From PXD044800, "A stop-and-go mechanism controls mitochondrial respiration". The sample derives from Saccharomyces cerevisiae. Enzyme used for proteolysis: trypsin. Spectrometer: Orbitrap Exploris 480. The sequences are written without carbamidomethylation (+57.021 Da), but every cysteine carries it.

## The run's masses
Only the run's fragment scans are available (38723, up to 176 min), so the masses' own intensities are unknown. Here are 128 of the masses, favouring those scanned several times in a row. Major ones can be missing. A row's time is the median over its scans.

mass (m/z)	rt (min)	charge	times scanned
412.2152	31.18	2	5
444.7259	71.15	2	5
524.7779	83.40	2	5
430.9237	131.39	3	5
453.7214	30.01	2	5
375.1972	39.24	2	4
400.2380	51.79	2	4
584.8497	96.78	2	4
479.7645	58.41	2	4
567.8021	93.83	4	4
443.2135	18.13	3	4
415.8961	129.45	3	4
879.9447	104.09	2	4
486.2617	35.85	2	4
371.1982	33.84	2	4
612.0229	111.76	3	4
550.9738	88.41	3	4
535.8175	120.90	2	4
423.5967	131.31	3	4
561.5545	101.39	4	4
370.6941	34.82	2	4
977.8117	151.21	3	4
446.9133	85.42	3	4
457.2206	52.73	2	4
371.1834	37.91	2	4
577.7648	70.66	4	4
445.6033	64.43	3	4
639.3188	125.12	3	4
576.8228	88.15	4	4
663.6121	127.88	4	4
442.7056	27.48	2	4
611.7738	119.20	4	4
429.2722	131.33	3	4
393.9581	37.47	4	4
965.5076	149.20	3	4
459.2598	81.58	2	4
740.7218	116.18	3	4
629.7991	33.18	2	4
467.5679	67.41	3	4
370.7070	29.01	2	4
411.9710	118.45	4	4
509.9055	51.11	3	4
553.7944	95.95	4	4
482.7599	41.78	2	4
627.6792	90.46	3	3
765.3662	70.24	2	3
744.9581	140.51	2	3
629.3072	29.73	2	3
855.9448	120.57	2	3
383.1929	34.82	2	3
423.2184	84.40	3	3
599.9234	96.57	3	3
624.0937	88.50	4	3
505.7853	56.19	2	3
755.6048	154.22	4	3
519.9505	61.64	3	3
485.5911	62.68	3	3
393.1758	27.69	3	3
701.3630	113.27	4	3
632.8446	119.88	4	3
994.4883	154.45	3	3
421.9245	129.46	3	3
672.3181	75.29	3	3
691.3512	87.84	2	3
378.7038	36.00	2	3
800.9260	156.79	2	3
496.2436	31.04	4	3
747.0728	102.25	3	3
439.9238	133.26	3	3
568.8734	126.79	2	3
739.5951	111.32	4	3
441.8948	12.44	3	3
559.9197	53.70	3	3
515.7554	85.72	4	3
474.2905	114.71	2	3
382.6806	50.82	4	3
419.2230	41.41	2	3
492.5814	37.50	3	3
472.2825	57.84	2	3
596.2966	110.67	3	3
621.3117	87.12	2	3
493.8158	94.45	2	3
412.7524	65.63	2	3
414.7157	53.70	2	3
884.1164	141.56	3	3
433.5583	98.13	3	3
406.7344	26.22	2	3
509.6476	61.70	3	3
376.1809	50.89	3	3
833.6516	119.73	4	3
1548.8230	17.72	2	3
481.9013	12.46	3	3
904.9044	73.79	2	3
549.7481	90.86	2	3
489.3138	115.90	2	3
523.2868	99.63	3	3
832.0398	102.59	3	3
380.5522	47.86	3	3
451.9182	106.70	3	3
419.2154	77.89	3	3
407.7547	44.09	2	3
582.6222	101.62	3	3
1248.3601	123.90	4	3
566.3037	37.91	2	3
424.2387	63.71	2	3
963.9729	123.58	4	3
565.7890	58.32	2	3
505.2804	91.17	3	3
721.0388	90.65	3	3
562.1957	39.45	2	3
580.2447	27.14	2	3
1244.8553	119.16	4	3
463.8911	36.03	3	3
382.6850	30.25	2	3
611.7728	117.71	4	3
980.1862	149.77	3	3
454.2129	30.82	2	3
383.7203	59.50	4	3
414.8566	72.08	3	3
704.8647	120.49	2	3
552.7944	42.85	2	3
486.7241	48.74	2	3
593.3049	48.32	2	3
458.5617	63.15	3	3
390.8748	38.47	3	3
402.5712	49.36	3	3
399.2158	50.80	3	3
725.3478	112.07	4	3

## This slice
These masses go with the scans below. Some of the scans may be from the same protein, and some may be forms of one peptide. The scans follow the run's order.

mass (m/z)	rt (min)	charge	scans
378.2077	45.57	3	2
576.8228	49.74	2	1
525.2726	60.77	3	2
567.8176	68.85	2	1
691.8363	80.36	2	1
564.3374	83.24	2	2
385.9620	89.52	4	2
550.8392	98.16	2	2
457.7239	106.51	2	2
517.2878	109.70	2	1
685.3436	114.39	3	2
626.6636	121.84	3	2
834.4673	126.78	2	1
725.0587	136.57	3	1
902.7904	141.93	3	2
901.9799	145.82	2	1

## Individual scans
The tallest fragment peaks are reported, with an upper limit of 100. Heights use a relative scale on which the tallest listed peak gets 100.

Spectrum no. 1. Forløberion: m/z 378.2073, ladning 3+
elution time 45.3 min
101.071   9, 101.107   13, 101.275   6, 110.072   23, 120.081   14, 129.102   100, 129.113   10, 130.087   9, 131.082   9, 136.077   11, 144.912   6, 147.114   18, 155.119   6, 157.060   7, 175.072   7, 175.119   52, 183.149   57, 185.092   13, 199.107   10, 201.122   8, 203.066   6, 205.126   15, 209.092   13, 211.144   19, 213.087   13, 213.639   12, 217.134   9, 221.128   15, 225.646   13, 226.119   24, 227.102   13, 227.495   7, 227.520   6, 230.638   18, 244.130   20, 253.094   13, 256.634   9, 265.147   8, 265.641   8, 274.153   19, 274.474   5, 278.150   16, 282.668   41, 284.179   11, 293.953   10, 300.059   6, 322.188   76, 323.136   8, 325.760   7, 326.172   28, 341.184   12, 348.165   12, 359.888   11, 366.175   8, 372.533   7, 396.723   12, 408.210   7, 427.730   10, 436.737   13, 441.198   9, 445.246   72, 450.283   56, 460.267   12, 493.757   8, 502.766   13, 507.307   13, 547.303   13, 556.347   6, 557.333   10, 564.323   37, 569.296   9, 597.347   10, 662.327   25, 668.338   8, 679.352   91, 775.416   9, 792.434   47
Assigned peaks:
ion	m/z
a1	101.107
imm(F)	120.081
imm(R)	129.113
y1	175.119
PI-CO internal	183.149
DP-CO internal	185.092
PI internal	211.144
DP internal	213.087
y3-NH3^2	217.134
y3^2	225.646
b2-H2O	226.119
b2-NH3	227.102
b2	244.130
y4-NH3^2	274.153
y4^2	282.668
y2	322.188
DPI internal	326.172
b3	341.184
parent-NH3^3	372.533
y6^2	396.723
y7-NH3^2	436.737
DPID internal	441.198
y7^2	445.246
y3	450.283
y8-H2O^2	493.757
y8^2	502.766
y4-NH3	547.303
y4	564.323
b5	569.296
y5-NH3	662.327
y5	679.352
y6-NH3	775.416
y6	792.434
Potential peptides:
  KDPIDNKFR 99%

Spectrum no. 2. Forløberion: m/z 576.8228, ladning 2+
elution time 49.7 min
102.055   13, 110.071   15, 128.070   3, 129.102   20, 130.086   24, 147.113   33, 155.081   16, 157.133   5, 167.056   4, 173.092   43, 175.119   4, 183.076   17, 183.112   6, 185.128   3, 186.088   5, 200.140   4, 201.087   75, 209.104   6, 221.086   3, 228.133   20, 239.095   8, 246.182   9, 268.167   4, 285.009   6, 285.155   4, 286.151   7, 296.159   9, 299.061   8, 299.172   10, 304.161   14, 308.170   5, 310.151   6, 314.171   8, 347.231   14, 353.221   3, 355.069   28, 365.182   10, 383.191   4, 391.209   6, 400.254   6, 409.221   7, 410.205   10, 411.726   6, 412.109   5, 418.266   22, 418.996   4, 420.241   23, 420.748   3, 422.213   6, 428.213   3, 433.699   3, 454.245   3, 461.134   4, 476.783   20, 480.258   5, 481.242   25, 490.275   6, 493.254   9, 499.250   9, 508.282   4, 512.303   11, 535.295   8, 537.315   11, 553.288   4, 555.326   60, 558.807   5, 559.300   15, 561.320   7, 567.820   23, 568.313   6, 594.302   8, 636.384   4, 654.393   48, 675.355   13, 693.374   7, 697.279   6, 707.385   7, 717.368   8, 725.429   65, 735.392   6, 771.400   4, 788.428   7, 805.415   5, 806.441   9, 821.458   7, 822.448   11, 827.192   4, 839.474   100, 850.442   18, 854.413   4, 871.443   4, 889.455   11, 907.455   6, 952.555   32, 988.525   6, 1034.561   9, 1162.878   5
Assigned peaks:
ion	m/z
a1	102.055
imm(H)	110.071
y1-H2O	129.102
y1-NH3	130.086
y1	147.113
AL-CO internal	157.133
a2	173.092
b2-H2O	183.076
AL internal	185.128
NA internal	186.088
LN-CO internal	200.140
b2	201.087
HA internal	209.104
LN internal	228.133
y2	246.182
NAV internal	285.155
b3-H2O	296.159
ALN internal	299.172
AVH internal	308.170
HAT internal	310.151
b3	314.171
y3	347.231
y4-H2O	400.254
VHAT internal	409.221
b4-H2O	410.205
y8-NH3^2	411.726
y4	418.266
y8^2	420.241
NAVH internal	422.213
b4	428.213
y9^2	476.783
b5-H2O	481.242
b5	499.250
y10^2	512.303
y5-H2O	537.315
y5	555.326
parent-H2O^2	567.820
parent-NH3^2	568.313
y6-H2O	636.384
y6	654.393
b7-H2O	717.368
y7	725.429
y8-H2O	821.458
y8-NH3	822.448
y8	839.474
b9-H2O	889.455
y9	952.555
b10-H2O	988.525
Potential peptides:
  EALNAVHATVK 99%

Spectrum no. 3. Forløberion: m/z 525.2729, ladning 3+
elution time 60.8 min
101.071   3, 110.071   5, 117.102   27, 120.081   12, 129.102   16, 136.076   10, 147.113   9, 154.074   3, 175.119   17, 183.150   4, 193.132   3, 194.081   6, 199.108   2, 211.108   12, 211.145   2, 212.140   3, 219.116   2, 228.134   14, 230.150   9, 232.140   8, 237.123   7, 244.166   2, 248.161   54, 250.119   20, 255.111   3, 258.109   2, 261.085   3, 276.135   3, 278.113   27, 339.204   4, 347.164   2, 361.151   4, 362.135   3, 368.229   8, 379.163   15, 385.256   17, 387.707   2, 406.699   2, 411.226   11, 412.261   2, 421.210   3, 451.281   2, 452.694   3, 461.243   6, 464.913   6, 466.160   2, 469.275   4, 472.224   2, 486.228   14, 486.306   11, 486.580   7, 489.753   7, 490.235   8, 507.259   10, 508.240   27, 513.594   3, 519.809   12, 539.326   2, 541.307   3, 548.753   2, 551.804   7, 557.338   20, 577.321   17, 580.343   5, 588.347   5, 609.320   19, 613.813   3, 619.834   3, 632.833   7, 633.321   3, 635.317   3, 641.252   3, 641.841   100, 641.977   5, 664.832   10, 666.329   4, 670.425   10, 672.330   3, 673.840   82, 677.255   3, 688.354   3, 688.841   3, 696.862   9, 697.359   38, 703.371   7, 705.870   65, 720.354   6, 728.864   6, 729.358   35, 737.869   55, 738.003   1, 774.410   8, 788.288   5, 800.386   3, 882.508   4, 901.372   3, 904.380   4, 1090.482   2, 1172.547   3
Assigned peaks:
ion	m/z
imm(Q)	101.071
y1	175.119
y3^2	193.132
b2-NH3	211.108
b2	228.134
y3-NH3	368.229
y3	385.256
b7^2	452.694
y4-NH3	469.275
y4	486.306
y9-CH4SO^2	519.809
y5-H2O	539.326
y9^2	551.804
y5	557.338
y10-CH4SO^2	577.321
y10^2	609.320
y11-CH4SO^2	641.841
y11-H2O^2	664.832
y6	670.425
y11^2	673.840
y12-CH4SO^2	705.870
y12-H2O^2	728.864
y12-NH3^2	729.358
y12^2	737.869
y8-CH4SO	882.508
b7	904.380
Potential peptides:
  VQEDREM[Oxidation]IATPIR 99%

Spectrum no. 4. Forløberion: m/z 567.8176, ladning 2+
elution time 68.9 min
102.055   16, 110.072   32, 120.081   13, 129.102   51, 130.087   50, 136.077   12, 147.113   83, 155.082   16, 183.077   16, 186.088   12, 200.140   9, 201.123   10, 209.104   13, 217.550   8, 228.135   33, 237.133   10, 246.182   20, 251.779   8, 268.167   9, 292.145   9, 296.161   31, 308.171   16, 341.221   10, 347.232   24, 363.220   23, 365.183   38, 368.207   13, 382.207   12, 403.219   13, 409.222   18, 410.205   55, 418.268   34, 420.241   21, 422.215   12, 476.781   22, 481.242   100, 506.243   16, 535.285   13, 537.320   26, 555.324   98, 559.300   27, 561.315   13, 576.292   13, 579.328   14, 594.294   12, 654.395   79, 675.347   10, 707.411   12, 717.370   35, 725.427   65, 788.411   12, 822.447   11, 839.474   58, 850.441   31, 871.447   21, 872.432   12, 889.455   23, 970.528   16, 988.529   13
Against scan 2, this peptide measures about 18.01 Da lighter. Shared peaks include scan 2's y3, y4, y5, y6, y7, y8, y8^2 and y9^2. Shifted by that mass: scan 2's b2 to 183.077, b3 to 296.161, b4 to 410.205, b5 to 481.242.
Assigned peaks:
ion	m/z
imm(E)	102.055
imm(H)	110.072
y1-H2O	129.102
y1-NH3	130.087
y1	147.113
a2	155.082
b2	183.077
NA internal	186.088
LN-CO internal	200.140
TV internal	201.123
HA internal	209.104
LN internal	228.135
VH internal	237.133
y2	246.182
a3	268.167
b3	296.161
AVH internal	308.171
y3	347.232
y7^2	363.220
a4	382.207
VHAT internal	409.222
b4	410.205
y4	418.268
y8^2	420.241
NAVH internal	422.215
y9^2	476.781
b5	481.242
y5-H2O	537.320
y5	555.324
parent-NH3^2	559.300
y6	654.395
b7	717.370
y7	725.427
b8	788.411
y8-NH3	822.447
y8	839.474
b9-H2O	871.447
b9-NH3	872.432
b9	889.455
b10	988.529
Potential peptides:
  [Glu->pyro-Glu]-EALNAVHATVK 75%

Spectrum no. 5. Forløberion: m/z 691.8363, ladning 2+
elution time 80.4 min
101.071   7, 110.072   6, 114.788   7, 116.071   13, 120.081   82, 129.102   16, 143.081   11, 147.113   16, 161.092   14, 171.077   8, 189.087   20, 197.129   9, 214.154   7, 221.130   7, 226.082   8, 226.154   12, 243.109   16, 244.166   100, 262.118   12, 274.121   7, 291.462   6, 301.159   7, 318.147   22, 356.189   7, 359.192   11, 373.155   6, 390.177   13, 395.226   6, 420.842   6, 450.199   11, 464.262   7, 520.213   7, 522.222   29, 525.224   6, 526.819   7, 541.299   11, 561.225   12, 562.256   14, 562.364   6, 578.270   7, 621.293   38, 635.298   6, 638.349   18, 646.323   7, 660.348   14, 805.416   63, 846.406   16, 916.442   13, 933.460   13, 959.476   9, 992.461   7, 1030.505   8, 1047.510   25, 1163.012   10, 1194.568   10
Assigned peaks:
ion	m/z
imm(Q)	101.071
imm(F)	120.081
y1-H2O	129.102
y1	147.113
a2	161.092
b2-H2O	171.077
b2	189.087
y2-H2O	226.154
NQ internal	243.109
y2	244.166
FN internal	262.118
b3-H2O	318.147
y3	359.192
FNQ internal	390.177
b4	450.199
y4	522.222
b5-NH3	561.225
y5	621.293
y7	805.416
y8-NH3	916.442
y8	933.460
y9	1047.510
y10	1194.568
Potential peptides:
  STFNQIAVM[Dioxidation]DPK 90%

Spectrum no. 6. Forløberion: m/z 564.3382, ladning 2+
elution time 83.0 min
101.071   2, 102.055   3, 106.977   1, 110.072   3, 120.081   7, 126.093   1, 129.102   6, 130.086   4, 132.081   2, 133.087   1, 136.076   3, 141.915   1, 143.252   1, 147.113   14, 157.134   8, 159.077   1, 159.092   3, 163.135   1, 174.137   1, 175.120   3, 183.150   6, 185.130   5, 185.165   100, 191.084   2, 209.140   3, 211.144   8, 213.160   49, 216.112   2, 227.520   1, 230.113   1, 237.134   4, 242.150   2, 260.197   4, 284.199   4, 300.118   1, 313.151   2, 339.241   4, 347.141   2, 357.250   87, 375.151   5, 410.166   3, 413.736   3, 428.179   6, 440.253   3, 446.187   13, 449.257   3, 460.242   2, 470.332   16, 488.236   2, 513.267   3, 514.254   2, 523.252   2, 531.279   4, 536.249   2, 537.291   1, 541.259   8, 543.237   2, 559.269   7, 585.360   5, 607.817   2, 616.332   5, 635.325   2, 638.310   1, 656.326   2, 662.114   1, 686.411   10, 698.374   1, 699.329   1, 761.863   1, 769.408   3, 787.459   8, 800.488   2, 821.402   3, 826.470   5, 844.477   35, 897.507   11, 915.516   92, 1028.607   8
Assigned peaks:
ion	m/z
y1-H2O	129.102
y1-NH3	130.086
y1	147.113
LA-CO internal	157.134
GT internal	159.077
IP-CO internal	183.150
LA internal	185.130
a2	185.165
IP internal	211.144
b2	213.160
AGT internal	230.113
LAG internal	242.150
y2	260.197
b3	284.199
y3-H2O	339.241
y3	357.250
GTTD internal	375.151
y8-H2O^2	413.736
y9-H2O^2	449.257
y4	470.332
y5	585.360
y6	686.411
y7	787.459
y8-H2O	826.470
y8	844.477
y9-H2O	897.507
y9	915.516
y10	1028.607
Potential peptides:
  VLAGTTDIPLK 99%

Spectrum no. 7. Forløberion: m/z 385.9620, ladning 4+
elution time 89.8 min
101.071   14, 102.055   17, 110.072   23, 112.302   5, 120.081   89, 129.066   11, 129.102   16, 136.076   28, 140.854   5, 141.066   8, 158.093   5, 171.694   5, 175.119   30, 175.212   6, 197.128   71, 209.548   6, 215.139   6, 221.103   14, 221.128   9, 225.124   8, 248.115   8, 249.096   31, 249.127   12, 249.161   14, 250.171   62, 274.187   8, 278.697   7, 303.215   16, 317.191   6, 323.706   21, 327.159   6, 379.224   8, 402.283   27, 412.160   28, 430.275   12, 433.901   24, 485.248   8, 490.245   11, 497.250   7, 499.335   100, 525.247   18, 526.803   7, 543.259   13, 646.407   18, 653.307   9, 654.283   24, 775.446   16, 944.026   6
Assigned peaks:
ion	m/z
imm(Q)	101.071
imm(E)	102.055
imm(H)	110.072
imm(F)	120.081
imm(Y)	136.076
y1-NH3	158.093
y1	175.119
a2	197.128
b2	225.124
y4^2	250.171
y2	303.215
y5^2	323.706
b5^2	327.159
y6-H2O^2	379.224
y3	402.283
b4	490.245
y4	499.335
HYIE internal	543.259
y5	646.407
b5	653.307
y6	775.446
Potential peptides:
  [Glu->pyro-Glu]-ELQHYIEFPVKR 70%

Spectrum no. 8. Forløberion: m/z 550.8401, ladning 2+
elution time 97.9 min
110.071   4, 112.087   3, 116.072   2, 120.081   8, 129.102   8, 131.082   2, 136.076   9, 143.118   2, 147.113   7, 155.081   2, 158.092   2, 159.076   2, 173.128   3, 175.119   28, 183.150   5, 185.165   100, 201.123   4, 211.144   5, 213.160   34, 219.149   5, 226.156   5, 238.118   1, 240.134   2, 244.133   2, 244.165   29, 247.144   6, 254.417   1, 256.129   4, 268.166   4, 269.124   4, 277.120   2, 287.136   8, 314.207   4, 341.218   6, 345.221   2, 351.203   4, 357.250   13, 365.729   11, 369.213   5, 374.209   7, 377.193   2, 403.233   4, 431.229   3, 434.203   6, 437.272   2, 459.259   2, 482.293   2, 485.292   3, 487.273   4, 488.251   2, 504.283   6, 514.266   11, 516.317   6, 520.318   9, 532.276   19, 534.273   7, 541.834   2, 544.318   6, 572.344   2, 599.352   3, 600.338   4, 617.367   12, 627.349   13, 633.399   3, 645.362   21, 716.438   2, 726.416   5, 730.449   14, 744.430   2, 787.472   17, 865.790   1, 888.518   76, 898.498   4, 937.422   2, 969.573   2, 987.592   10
Assigned peaks:
ion	m/z
y1-H2O	129.102
TG-CO internal	131.082
imm(Y)	136.076
y1	147.113
GP internal	155.081
TG internal	159.076
VT-CO internal	173.128
PL-CO internal	183.150
a2	185.165
VT internal	201.123
PL internal	211.144
b2	213.160
y2-H2O	226.156
TGP-H2O internal	238.118
y2	244.165
TGP internal	256.129
GPL internal	268.166
b3	314.207
y3	357.250
y6^2	365.729
TGPL internal	369.213
PLY internal	374.209
GPLY internal	431.229
y9-H2O^2	485.292
y4	520.318
parent-H2O^2	541.834
y5	633.399
a7	716.438
b7-H2O	726.416
y6	730.449
b7	744.430
y7	787.472
y8	888.518
y9-H2O	969.573
y9	987.592
Potential peptides:
  IVTGPLYLPK 99%

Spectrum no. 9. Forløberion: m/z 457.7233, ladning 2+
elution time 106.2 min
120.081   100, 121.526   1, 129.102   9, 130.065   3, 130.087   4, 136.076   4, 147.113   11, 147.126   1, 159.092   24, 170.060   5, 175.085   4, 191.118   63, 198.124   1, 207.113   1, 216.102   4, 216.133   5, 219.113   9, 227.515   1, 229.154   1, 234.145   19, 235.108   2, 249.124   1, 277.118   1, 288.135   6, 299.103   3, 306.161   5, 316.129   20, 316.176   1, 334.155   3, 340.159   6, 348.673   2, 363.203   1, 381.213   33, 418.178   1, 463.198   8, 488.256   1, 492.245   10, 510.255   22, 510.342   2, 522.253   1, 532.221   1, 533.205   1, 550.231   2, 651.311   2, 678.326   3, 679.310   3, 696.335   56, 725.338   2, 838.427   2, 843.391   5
Assigned peaks:
ion	m/z
imm(F)	120.081
y1-H2O	129.102
y1-NH3	130.087
y1	147.113
imm(W)	159.092
a2	191.118
FS-CO internal	207.113
y2-H2O	216.133
b2	219.113
y2	234.145
FS internal	235.108
EF-CO internal	249.124
EF internal	277.118
WE-CO internal	288.135
FW-CO internal	306.161
WE internal	316.129
FW internal	334.155
y5-NH3^2	340.159
y5^2	348.673
y3-H2O	363.203
y3	381.213
FWE internal	463.198
y4-H2O	492.245
y4	510.255
WEFS internal	550.231
y5-H2O	678.326
y5-NH3	679.310
y5	696.335
Potential peptides:
  AFWEFSK 99%

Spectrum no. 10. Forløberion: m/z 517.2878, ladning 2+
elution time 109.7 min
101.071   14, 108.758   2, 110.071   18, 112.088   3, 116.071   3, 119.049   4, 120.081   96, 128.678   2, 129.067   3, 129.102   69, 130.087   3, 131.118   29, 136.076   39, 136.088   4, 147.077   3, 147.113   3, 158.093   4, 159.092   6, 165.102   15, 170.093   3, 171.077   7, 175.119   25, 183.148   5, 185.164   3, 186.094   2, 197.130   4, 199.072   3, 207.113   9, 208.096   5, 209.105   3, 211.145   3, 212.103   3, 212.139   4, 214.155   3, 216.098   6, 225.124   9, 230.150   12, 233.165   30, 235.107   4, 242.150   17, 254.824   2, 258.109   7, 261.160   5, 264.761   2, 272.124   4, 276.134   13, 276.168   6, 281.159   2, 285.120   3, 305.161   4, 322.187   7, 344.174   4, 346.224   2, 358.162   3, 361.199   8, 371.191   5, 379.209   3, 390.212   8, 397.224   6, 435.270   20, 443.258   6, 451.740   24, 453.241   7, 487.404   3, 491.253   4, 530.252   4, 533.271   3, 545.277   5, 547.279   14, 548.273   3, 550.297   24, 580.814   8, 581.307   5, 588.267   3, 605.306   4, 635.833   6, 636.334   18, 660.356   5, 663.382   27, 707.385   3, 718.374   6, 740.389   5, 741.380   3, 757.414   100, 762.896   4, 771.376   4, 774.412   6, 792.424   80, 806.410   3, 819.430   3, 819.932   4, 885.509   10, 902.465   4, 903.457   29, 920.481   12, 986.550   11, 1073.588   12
Assigned peaks:
ion	m/z
imm(Q)	101.071
imm(R-NH3)	112.088
imm(F)	120.081
y1-NH3	158.093
y1	175.119
a2	214.155
b2-NH3	225.124
b2	242.150
y2-NH3	305.161
y2	322.187
EID internal	358.162
b3	371.191
y3	435.270
y7-H2O^2	451.740
y4-NH3	533.271
y4	550.297
y5	663.382
y6-H2O	774.412
y6	792.424
y7-H2O	902.465
y7-NH3	903.457
y7	920.481
Potential peptides:
  LQEIDLFR 99%
Probable second peptide in the scan: IFQSSTKPLWWR/3 at m/z 516.95, with b2 261.160, y2 361.199, y3 547.279, y4 660.356, y5 757.414, y6 885.509, y7 986.550, y8 1073.588

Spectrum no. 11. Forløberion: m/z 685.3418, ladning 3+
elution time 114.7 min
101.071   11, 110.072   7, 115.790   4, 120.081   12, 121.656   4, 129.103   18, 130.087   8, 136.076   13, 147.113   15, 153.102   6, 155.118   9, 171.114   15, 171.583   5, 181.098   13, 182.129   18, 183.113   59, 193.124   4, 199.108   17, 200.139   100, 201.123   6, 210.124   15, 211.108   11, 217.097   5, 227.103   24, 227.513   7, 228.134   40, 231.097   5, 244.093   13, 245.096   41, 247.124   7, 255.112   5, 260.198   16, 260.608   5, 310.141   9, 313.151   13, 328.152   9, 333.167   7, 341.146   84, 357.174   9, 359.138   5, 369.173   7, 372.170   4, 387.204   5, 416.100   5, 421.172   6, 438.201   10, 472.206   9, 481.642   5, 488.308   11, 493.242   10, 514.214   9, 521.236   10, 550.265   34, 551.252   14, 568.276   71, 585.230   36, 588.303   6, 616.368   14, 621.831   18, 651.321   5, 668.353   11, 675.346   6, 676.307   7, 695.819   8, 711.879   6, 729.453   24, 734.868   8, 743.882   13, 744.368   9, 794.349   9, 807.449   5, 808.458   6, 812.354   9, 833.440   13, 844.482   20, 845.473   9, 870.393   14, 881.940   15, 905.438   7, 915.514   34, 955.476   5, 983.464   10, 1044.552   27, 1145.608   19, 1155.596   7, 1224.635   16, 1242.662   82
Assigned peaks:
ion	m/z
a1	101.071
y1-H2O	129.103
y1-NH3	130.087
y1	147.113
PT-CO internal	171.114
PT-H2O internal	181.098
PT internal	199.108
a2	200.139
b2-H2O	210.124
b2-NH3	211.108
PE internal	227.103
b2	228.134
TE internal	231.097
EN internal	244.093
PM[Oxidation] internal	245.096
y2	260.198
PTE-H2O internal	310.141
PTE internal	328.152
PEN internal	341.146
NPM[Oxidation] internal	359.138
PENP internal	438.201
DIQD internal	472.206
y4	488.308
PTEAD internal	514.214
b5-H2O	550.265
b5-NH3	551.252
b5	568.276
y5	616.368
y11^2	621.831
y13-CH4SO^2	711.879
y6	729.453
y13-H2O^2	734.868
y13^2	743.882
b7-H2O	794.349
b7	812.354
y7	844.482
y16-NH3^2	905.438
y8	915.514
y9	1044.552
y10	1145.608
y11-H2O	1224.635
y11	1242.662
Potential peptides:
  QVPENPM[Oxidation]PTEADIQDILK 99%

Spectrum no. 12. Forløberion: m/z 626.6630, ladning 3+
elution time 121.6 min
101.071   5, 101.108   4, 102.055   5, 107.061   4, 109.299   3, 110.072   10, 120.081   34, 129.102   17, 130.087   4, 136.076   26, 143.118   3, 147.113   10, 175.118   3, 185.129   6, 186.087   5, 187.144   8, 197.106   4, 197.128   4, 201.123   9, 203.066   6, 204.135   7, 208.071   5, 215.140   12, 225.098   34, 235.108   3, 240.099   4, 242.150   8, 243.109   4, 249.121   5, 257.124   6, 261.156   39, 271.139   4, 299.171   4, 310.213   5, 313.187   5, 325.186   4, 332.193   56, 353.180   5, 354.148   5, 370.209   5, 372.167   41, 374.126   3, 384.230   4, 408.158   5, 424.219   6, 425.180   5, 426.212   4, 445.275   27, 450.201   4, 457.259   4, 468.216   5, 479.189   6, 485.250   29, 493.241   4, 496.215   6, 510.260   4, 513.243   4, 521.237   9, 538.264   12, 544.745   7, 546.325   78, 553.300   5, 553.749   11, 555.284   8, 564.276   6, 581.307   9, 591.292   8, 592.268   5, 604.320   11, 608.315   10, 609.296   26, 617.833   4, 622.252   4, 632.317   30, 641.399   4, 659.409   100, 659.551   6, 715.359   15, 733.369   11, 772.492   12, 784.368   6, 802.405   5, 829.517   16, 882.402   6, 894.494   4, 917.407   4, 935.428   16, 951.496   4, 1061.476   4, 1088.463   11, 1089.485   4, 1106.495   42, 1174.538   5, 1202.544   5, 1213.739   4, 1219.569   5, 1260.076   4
Assigned peaks:
ion	m/z
imm(K)	101.108
imm(H)	110.072
imm(F)	120.081
y1-H2O	129.102
y1-NH3	130.087
y1	147.113
IA internal	185.129
AGG internal	186.087
IT-CO internal	187.144
a2	197.106
IT-H2O internal	197.128
SD internal	203.066
y2	204.135
IT internal	215.140
b2	225.098
IAG internal	242.150
y3	261.156
IAGG internal	299.171
y4	332.193
b3	372.167
y5	445.275
a4	457.259
b8^2	468.216
b4	485.250
b10-H2O^2	544.745
y6	546.325
b10^2	553.749
a5	604.320
b5	632.317
y7-H2O	641.399
y7	659.409
b6-H2O	715.359
b6	733.369
y8	772.492
y9	829.517
b8-H2O	917.407
b8	935.428
b10	1106.495
b11-NH3	1202.544
b11	1219.569
Potential peptides:
  SHFLFTSDNGLITIAGGK 99%

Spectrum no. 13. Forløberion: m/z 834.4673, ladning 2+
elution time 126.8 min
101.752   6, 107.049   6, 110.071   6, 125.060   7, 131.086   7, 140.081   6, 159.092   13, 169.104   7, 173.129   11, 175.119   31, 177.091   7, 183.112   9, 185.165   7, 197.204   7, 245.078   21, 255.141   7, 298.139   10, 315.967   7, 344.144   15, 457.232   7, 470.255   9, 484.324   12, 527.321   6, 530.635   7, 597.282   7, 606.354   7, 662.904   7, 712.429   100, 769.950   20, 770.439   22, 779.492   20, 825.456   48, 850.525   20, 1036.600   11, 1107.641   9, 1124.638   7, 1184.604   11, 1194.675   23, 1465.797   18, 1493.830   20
Assigned peaks:
ion	m/z
imm(W)	159.092
y1	175.119
b2	245.078
b3	344.144
b4	457.232
y4	484.324
y9^2	527.321
b6-H2O	597.282
y11^2	606.354
y12^2	662.904
y13^2	712.429
y14^2	769.950
y7-NH3	779.492
parent-H2O^2	825.456
y8-NH3	850.525
y9-NH3	1036.600
y10-NH3	1107.641
b11	1184.604
y11-NH3	1194.675
b14	1493.830
Potential peptides:
  EDVLSAWAGVRPLVR 99%

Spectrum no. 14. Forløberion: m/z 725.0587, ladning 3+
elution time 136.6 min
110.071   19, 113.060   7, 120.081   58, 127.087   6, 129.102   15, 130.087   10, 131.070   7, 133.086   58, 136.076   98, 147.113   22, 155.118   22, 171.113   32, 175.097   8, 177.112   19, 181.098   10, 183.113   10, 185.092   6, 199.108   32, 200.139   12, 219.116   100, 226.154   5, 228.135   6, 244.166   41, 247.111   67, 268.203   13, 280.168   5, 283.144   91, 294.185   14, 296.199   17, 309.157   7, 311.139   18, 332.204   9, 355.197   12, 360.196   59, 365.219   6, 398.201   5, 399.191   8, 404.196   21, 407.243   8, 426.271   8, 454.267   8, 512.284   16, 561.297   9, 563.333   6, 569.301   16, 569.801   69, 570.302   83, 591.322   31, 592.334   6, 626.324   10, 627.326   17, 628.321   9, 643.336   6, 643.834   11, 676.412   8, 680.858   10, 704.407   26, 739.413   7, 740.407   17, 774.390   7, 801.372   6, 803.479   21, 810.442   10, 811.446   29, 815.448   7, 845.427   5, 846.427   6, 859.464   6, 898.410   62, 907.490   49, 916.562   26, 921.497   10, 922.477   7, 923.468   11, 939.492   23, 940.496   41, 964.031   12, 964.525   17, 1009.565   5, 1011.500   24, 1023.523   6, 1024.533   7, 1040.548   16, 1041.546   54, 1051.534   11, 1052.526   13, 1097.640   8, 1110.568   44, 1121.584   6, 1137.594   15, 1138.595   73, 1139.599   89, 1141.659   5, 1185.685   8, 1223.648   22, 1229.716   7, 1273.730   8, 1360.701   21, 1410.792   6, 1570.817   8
Assigned peaks:
ion	m/z
imm(H)	110.071
imm(F)	120.081
y1-H2O	129.102
y1-NH3	130.087
imm(Y)	136.076
y1	147.113
b2-CH4SO	183.113
a2	219.116
y2-H2O	226.154
y2	244.166
b2	247.111
b3-CH4SO	296.199
a3	332.204
PSIG internal	355.197
b3	360.196
y3	404.196
IGVH internal	407.243
PSIGV internal	454.267
PSIGVH internal	591.322
y11^2	680.858
y6	801.372
y14^2	815.448
y7	898.410
y16^2	907.490
y17^2	964.031
y17^2 M+1	964.525
y8	1011.500
y9	1110.568
y10	1223.648
y11	1360.701
Potential peptides:
  M[Oxidation]VIPSIGVHIVLPSFYCPK 99%

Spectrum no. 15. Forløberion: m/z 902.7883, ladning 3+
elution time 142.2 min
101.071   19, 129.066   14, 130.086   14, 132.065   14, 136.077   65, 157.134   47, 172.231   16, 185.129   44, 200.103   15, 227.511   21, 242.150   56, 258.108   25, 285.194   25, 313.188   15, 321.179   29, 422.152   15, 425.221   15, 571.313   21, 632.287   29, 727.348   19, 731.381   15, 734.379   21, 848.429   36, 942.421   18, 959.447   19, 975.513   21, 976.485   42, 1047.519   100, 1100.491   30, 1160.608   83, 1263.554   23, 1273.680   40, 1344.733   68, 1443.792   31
Assigned peaks:
ion	m/z
imm(Q)	101.071
AG internal	129.066
y1-NH3	130.086
imm(Y)	136.077
a2	157.134
b2	185.129
AQ internal	200.103
b3	242.150
GAE internal	258.108
a4	285.194
b4	313.188
y3	321.179
y5	571.313
y6	734.379
y7	848.429
y8-NH3	959.447
y17^2	975.513
y8	976.485
y9	1047.519
b10	1100.491
y10	1160.608
b11	1263.554
y11	1273.680
y12	1344.733
y13	1443.792
Potential peptides:
  LAGAEEWTQNYVALLAQNYHLSSK 99%

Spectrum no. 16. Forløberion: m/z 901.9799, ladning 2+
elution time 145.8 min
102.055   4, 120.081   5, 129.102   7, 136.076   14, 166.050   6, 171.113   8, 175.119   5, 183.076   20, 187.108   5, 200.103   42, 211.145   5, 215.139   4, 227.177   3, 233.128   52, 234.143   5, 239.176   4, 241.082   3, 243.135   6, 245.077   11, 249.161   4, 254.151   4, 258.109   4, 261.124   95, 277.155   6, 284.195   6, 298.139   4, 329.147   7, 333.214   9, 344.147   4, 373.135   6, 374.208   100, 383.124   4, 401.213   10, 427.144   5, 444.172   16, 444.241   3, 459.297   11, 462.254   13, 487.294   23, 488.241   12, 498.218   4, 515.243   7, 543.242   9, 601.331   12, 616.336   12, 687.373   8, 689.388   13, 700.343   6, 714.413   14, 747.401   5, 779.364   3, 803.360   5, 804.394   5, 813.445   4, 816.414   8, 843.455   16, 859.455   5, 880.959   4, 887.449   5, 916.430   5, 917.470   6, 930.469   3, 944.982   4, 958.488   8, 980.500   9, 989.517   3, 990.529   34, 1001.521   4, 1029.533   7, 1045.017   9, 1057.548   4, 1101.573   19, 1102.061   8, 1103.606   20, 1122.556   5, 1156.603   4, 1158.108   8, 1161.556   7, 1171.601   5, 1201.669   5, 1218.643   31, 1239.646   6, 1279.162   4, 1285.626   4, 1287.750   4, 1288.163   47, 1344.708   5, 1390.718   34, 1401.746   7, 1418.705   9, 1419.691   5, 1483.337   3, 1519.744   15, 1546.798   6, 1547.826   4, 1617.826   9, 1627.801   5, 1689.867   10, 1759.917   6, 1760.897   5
Assigned peaks:
ion	m/z
imm(E)	102.055
imm(F)	120.081
b2	171.113
y1	175.119
b3	284.195
y3	401.213
y4	488.241
y5	601.331
b7	700.343
y6	714.413
b8	813.445
y7	843.455
y8	990.529
y9	1103.606
y10	1218.643
y12	1390.718
y13	1519.744
y15	1689.867
Potential peptides:
  IGLETADLFEIISPER 99%

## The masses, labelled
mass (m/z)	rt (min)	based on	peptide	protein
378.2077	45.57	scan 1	KDPIDNKFR	NUC1
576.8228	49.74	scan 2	EALNAVHATVK	GUT2
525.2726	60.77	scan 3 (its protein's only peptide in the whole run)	VQEDREM[Oxidation]IATPIR	YMR31 (rests on one peptide)
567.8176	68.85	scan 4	[Glu->pyro-Glu]-EALNAVHATVK (uncertain)	GUT2, if the peptide is right
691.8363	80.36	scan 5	STFNQIAVM[Dioxidation]DPK	GUT2
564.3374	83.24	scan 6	VLAGTTDIPLK	GUT2
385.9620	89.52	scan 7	[Glu->pyro-Glu]-ELQHYIEFPVKR (uncertain)	GUT2, if the peptide is right
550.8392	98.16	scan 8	IVTGPLYLPK	NUC1
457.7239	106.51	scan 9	AFWEFSK	GUT2
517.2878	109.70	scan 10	LQEIDLFR	AIM39
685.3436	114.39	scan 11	QVPENPM[Oxidation]PTEADIQDILK	GUT2
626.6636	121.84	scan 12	SHFLFTSDNGLITIAGGK	GUT2
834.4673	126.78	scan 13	EDVLSAWAGVRPLVR	GUT2
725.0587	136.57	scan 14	M[Oxidation]VIPSIGVHIVLPSFYCPK	GUT2
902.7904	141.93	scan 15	LAGAEEWTQNYVALLAQNYHLSSK	GUT2
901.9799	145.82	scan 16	IGLETADLFEIISPER	AIM39

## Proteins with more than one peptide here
- Scans 1 and 8: 2 peptides of Mitochondrial nuclease (NUC1, P08466). These scans cover residues 193-211 of its 329 residues.
- Scans 2, 5, 6, 9, 11, 12, 13, 14 and 15: 9 peptides of Glycerol-3-phosphate dehydrogenase, mitochondrial (GUT2, P32191). These scans cover residues 123-129, 314-344, 368-396, 409-423, 444-461, 495-518 and 610-620 of its 649 residues. Scans 4 and 7 may belong here too.
- Scans 10 and 16: 2 peptides of Altered inheritance of mitochondria protein 39, mitochondrial (AIM39, Q08223). These scans cover residues 307-322 and 368-375 of its 395 residues.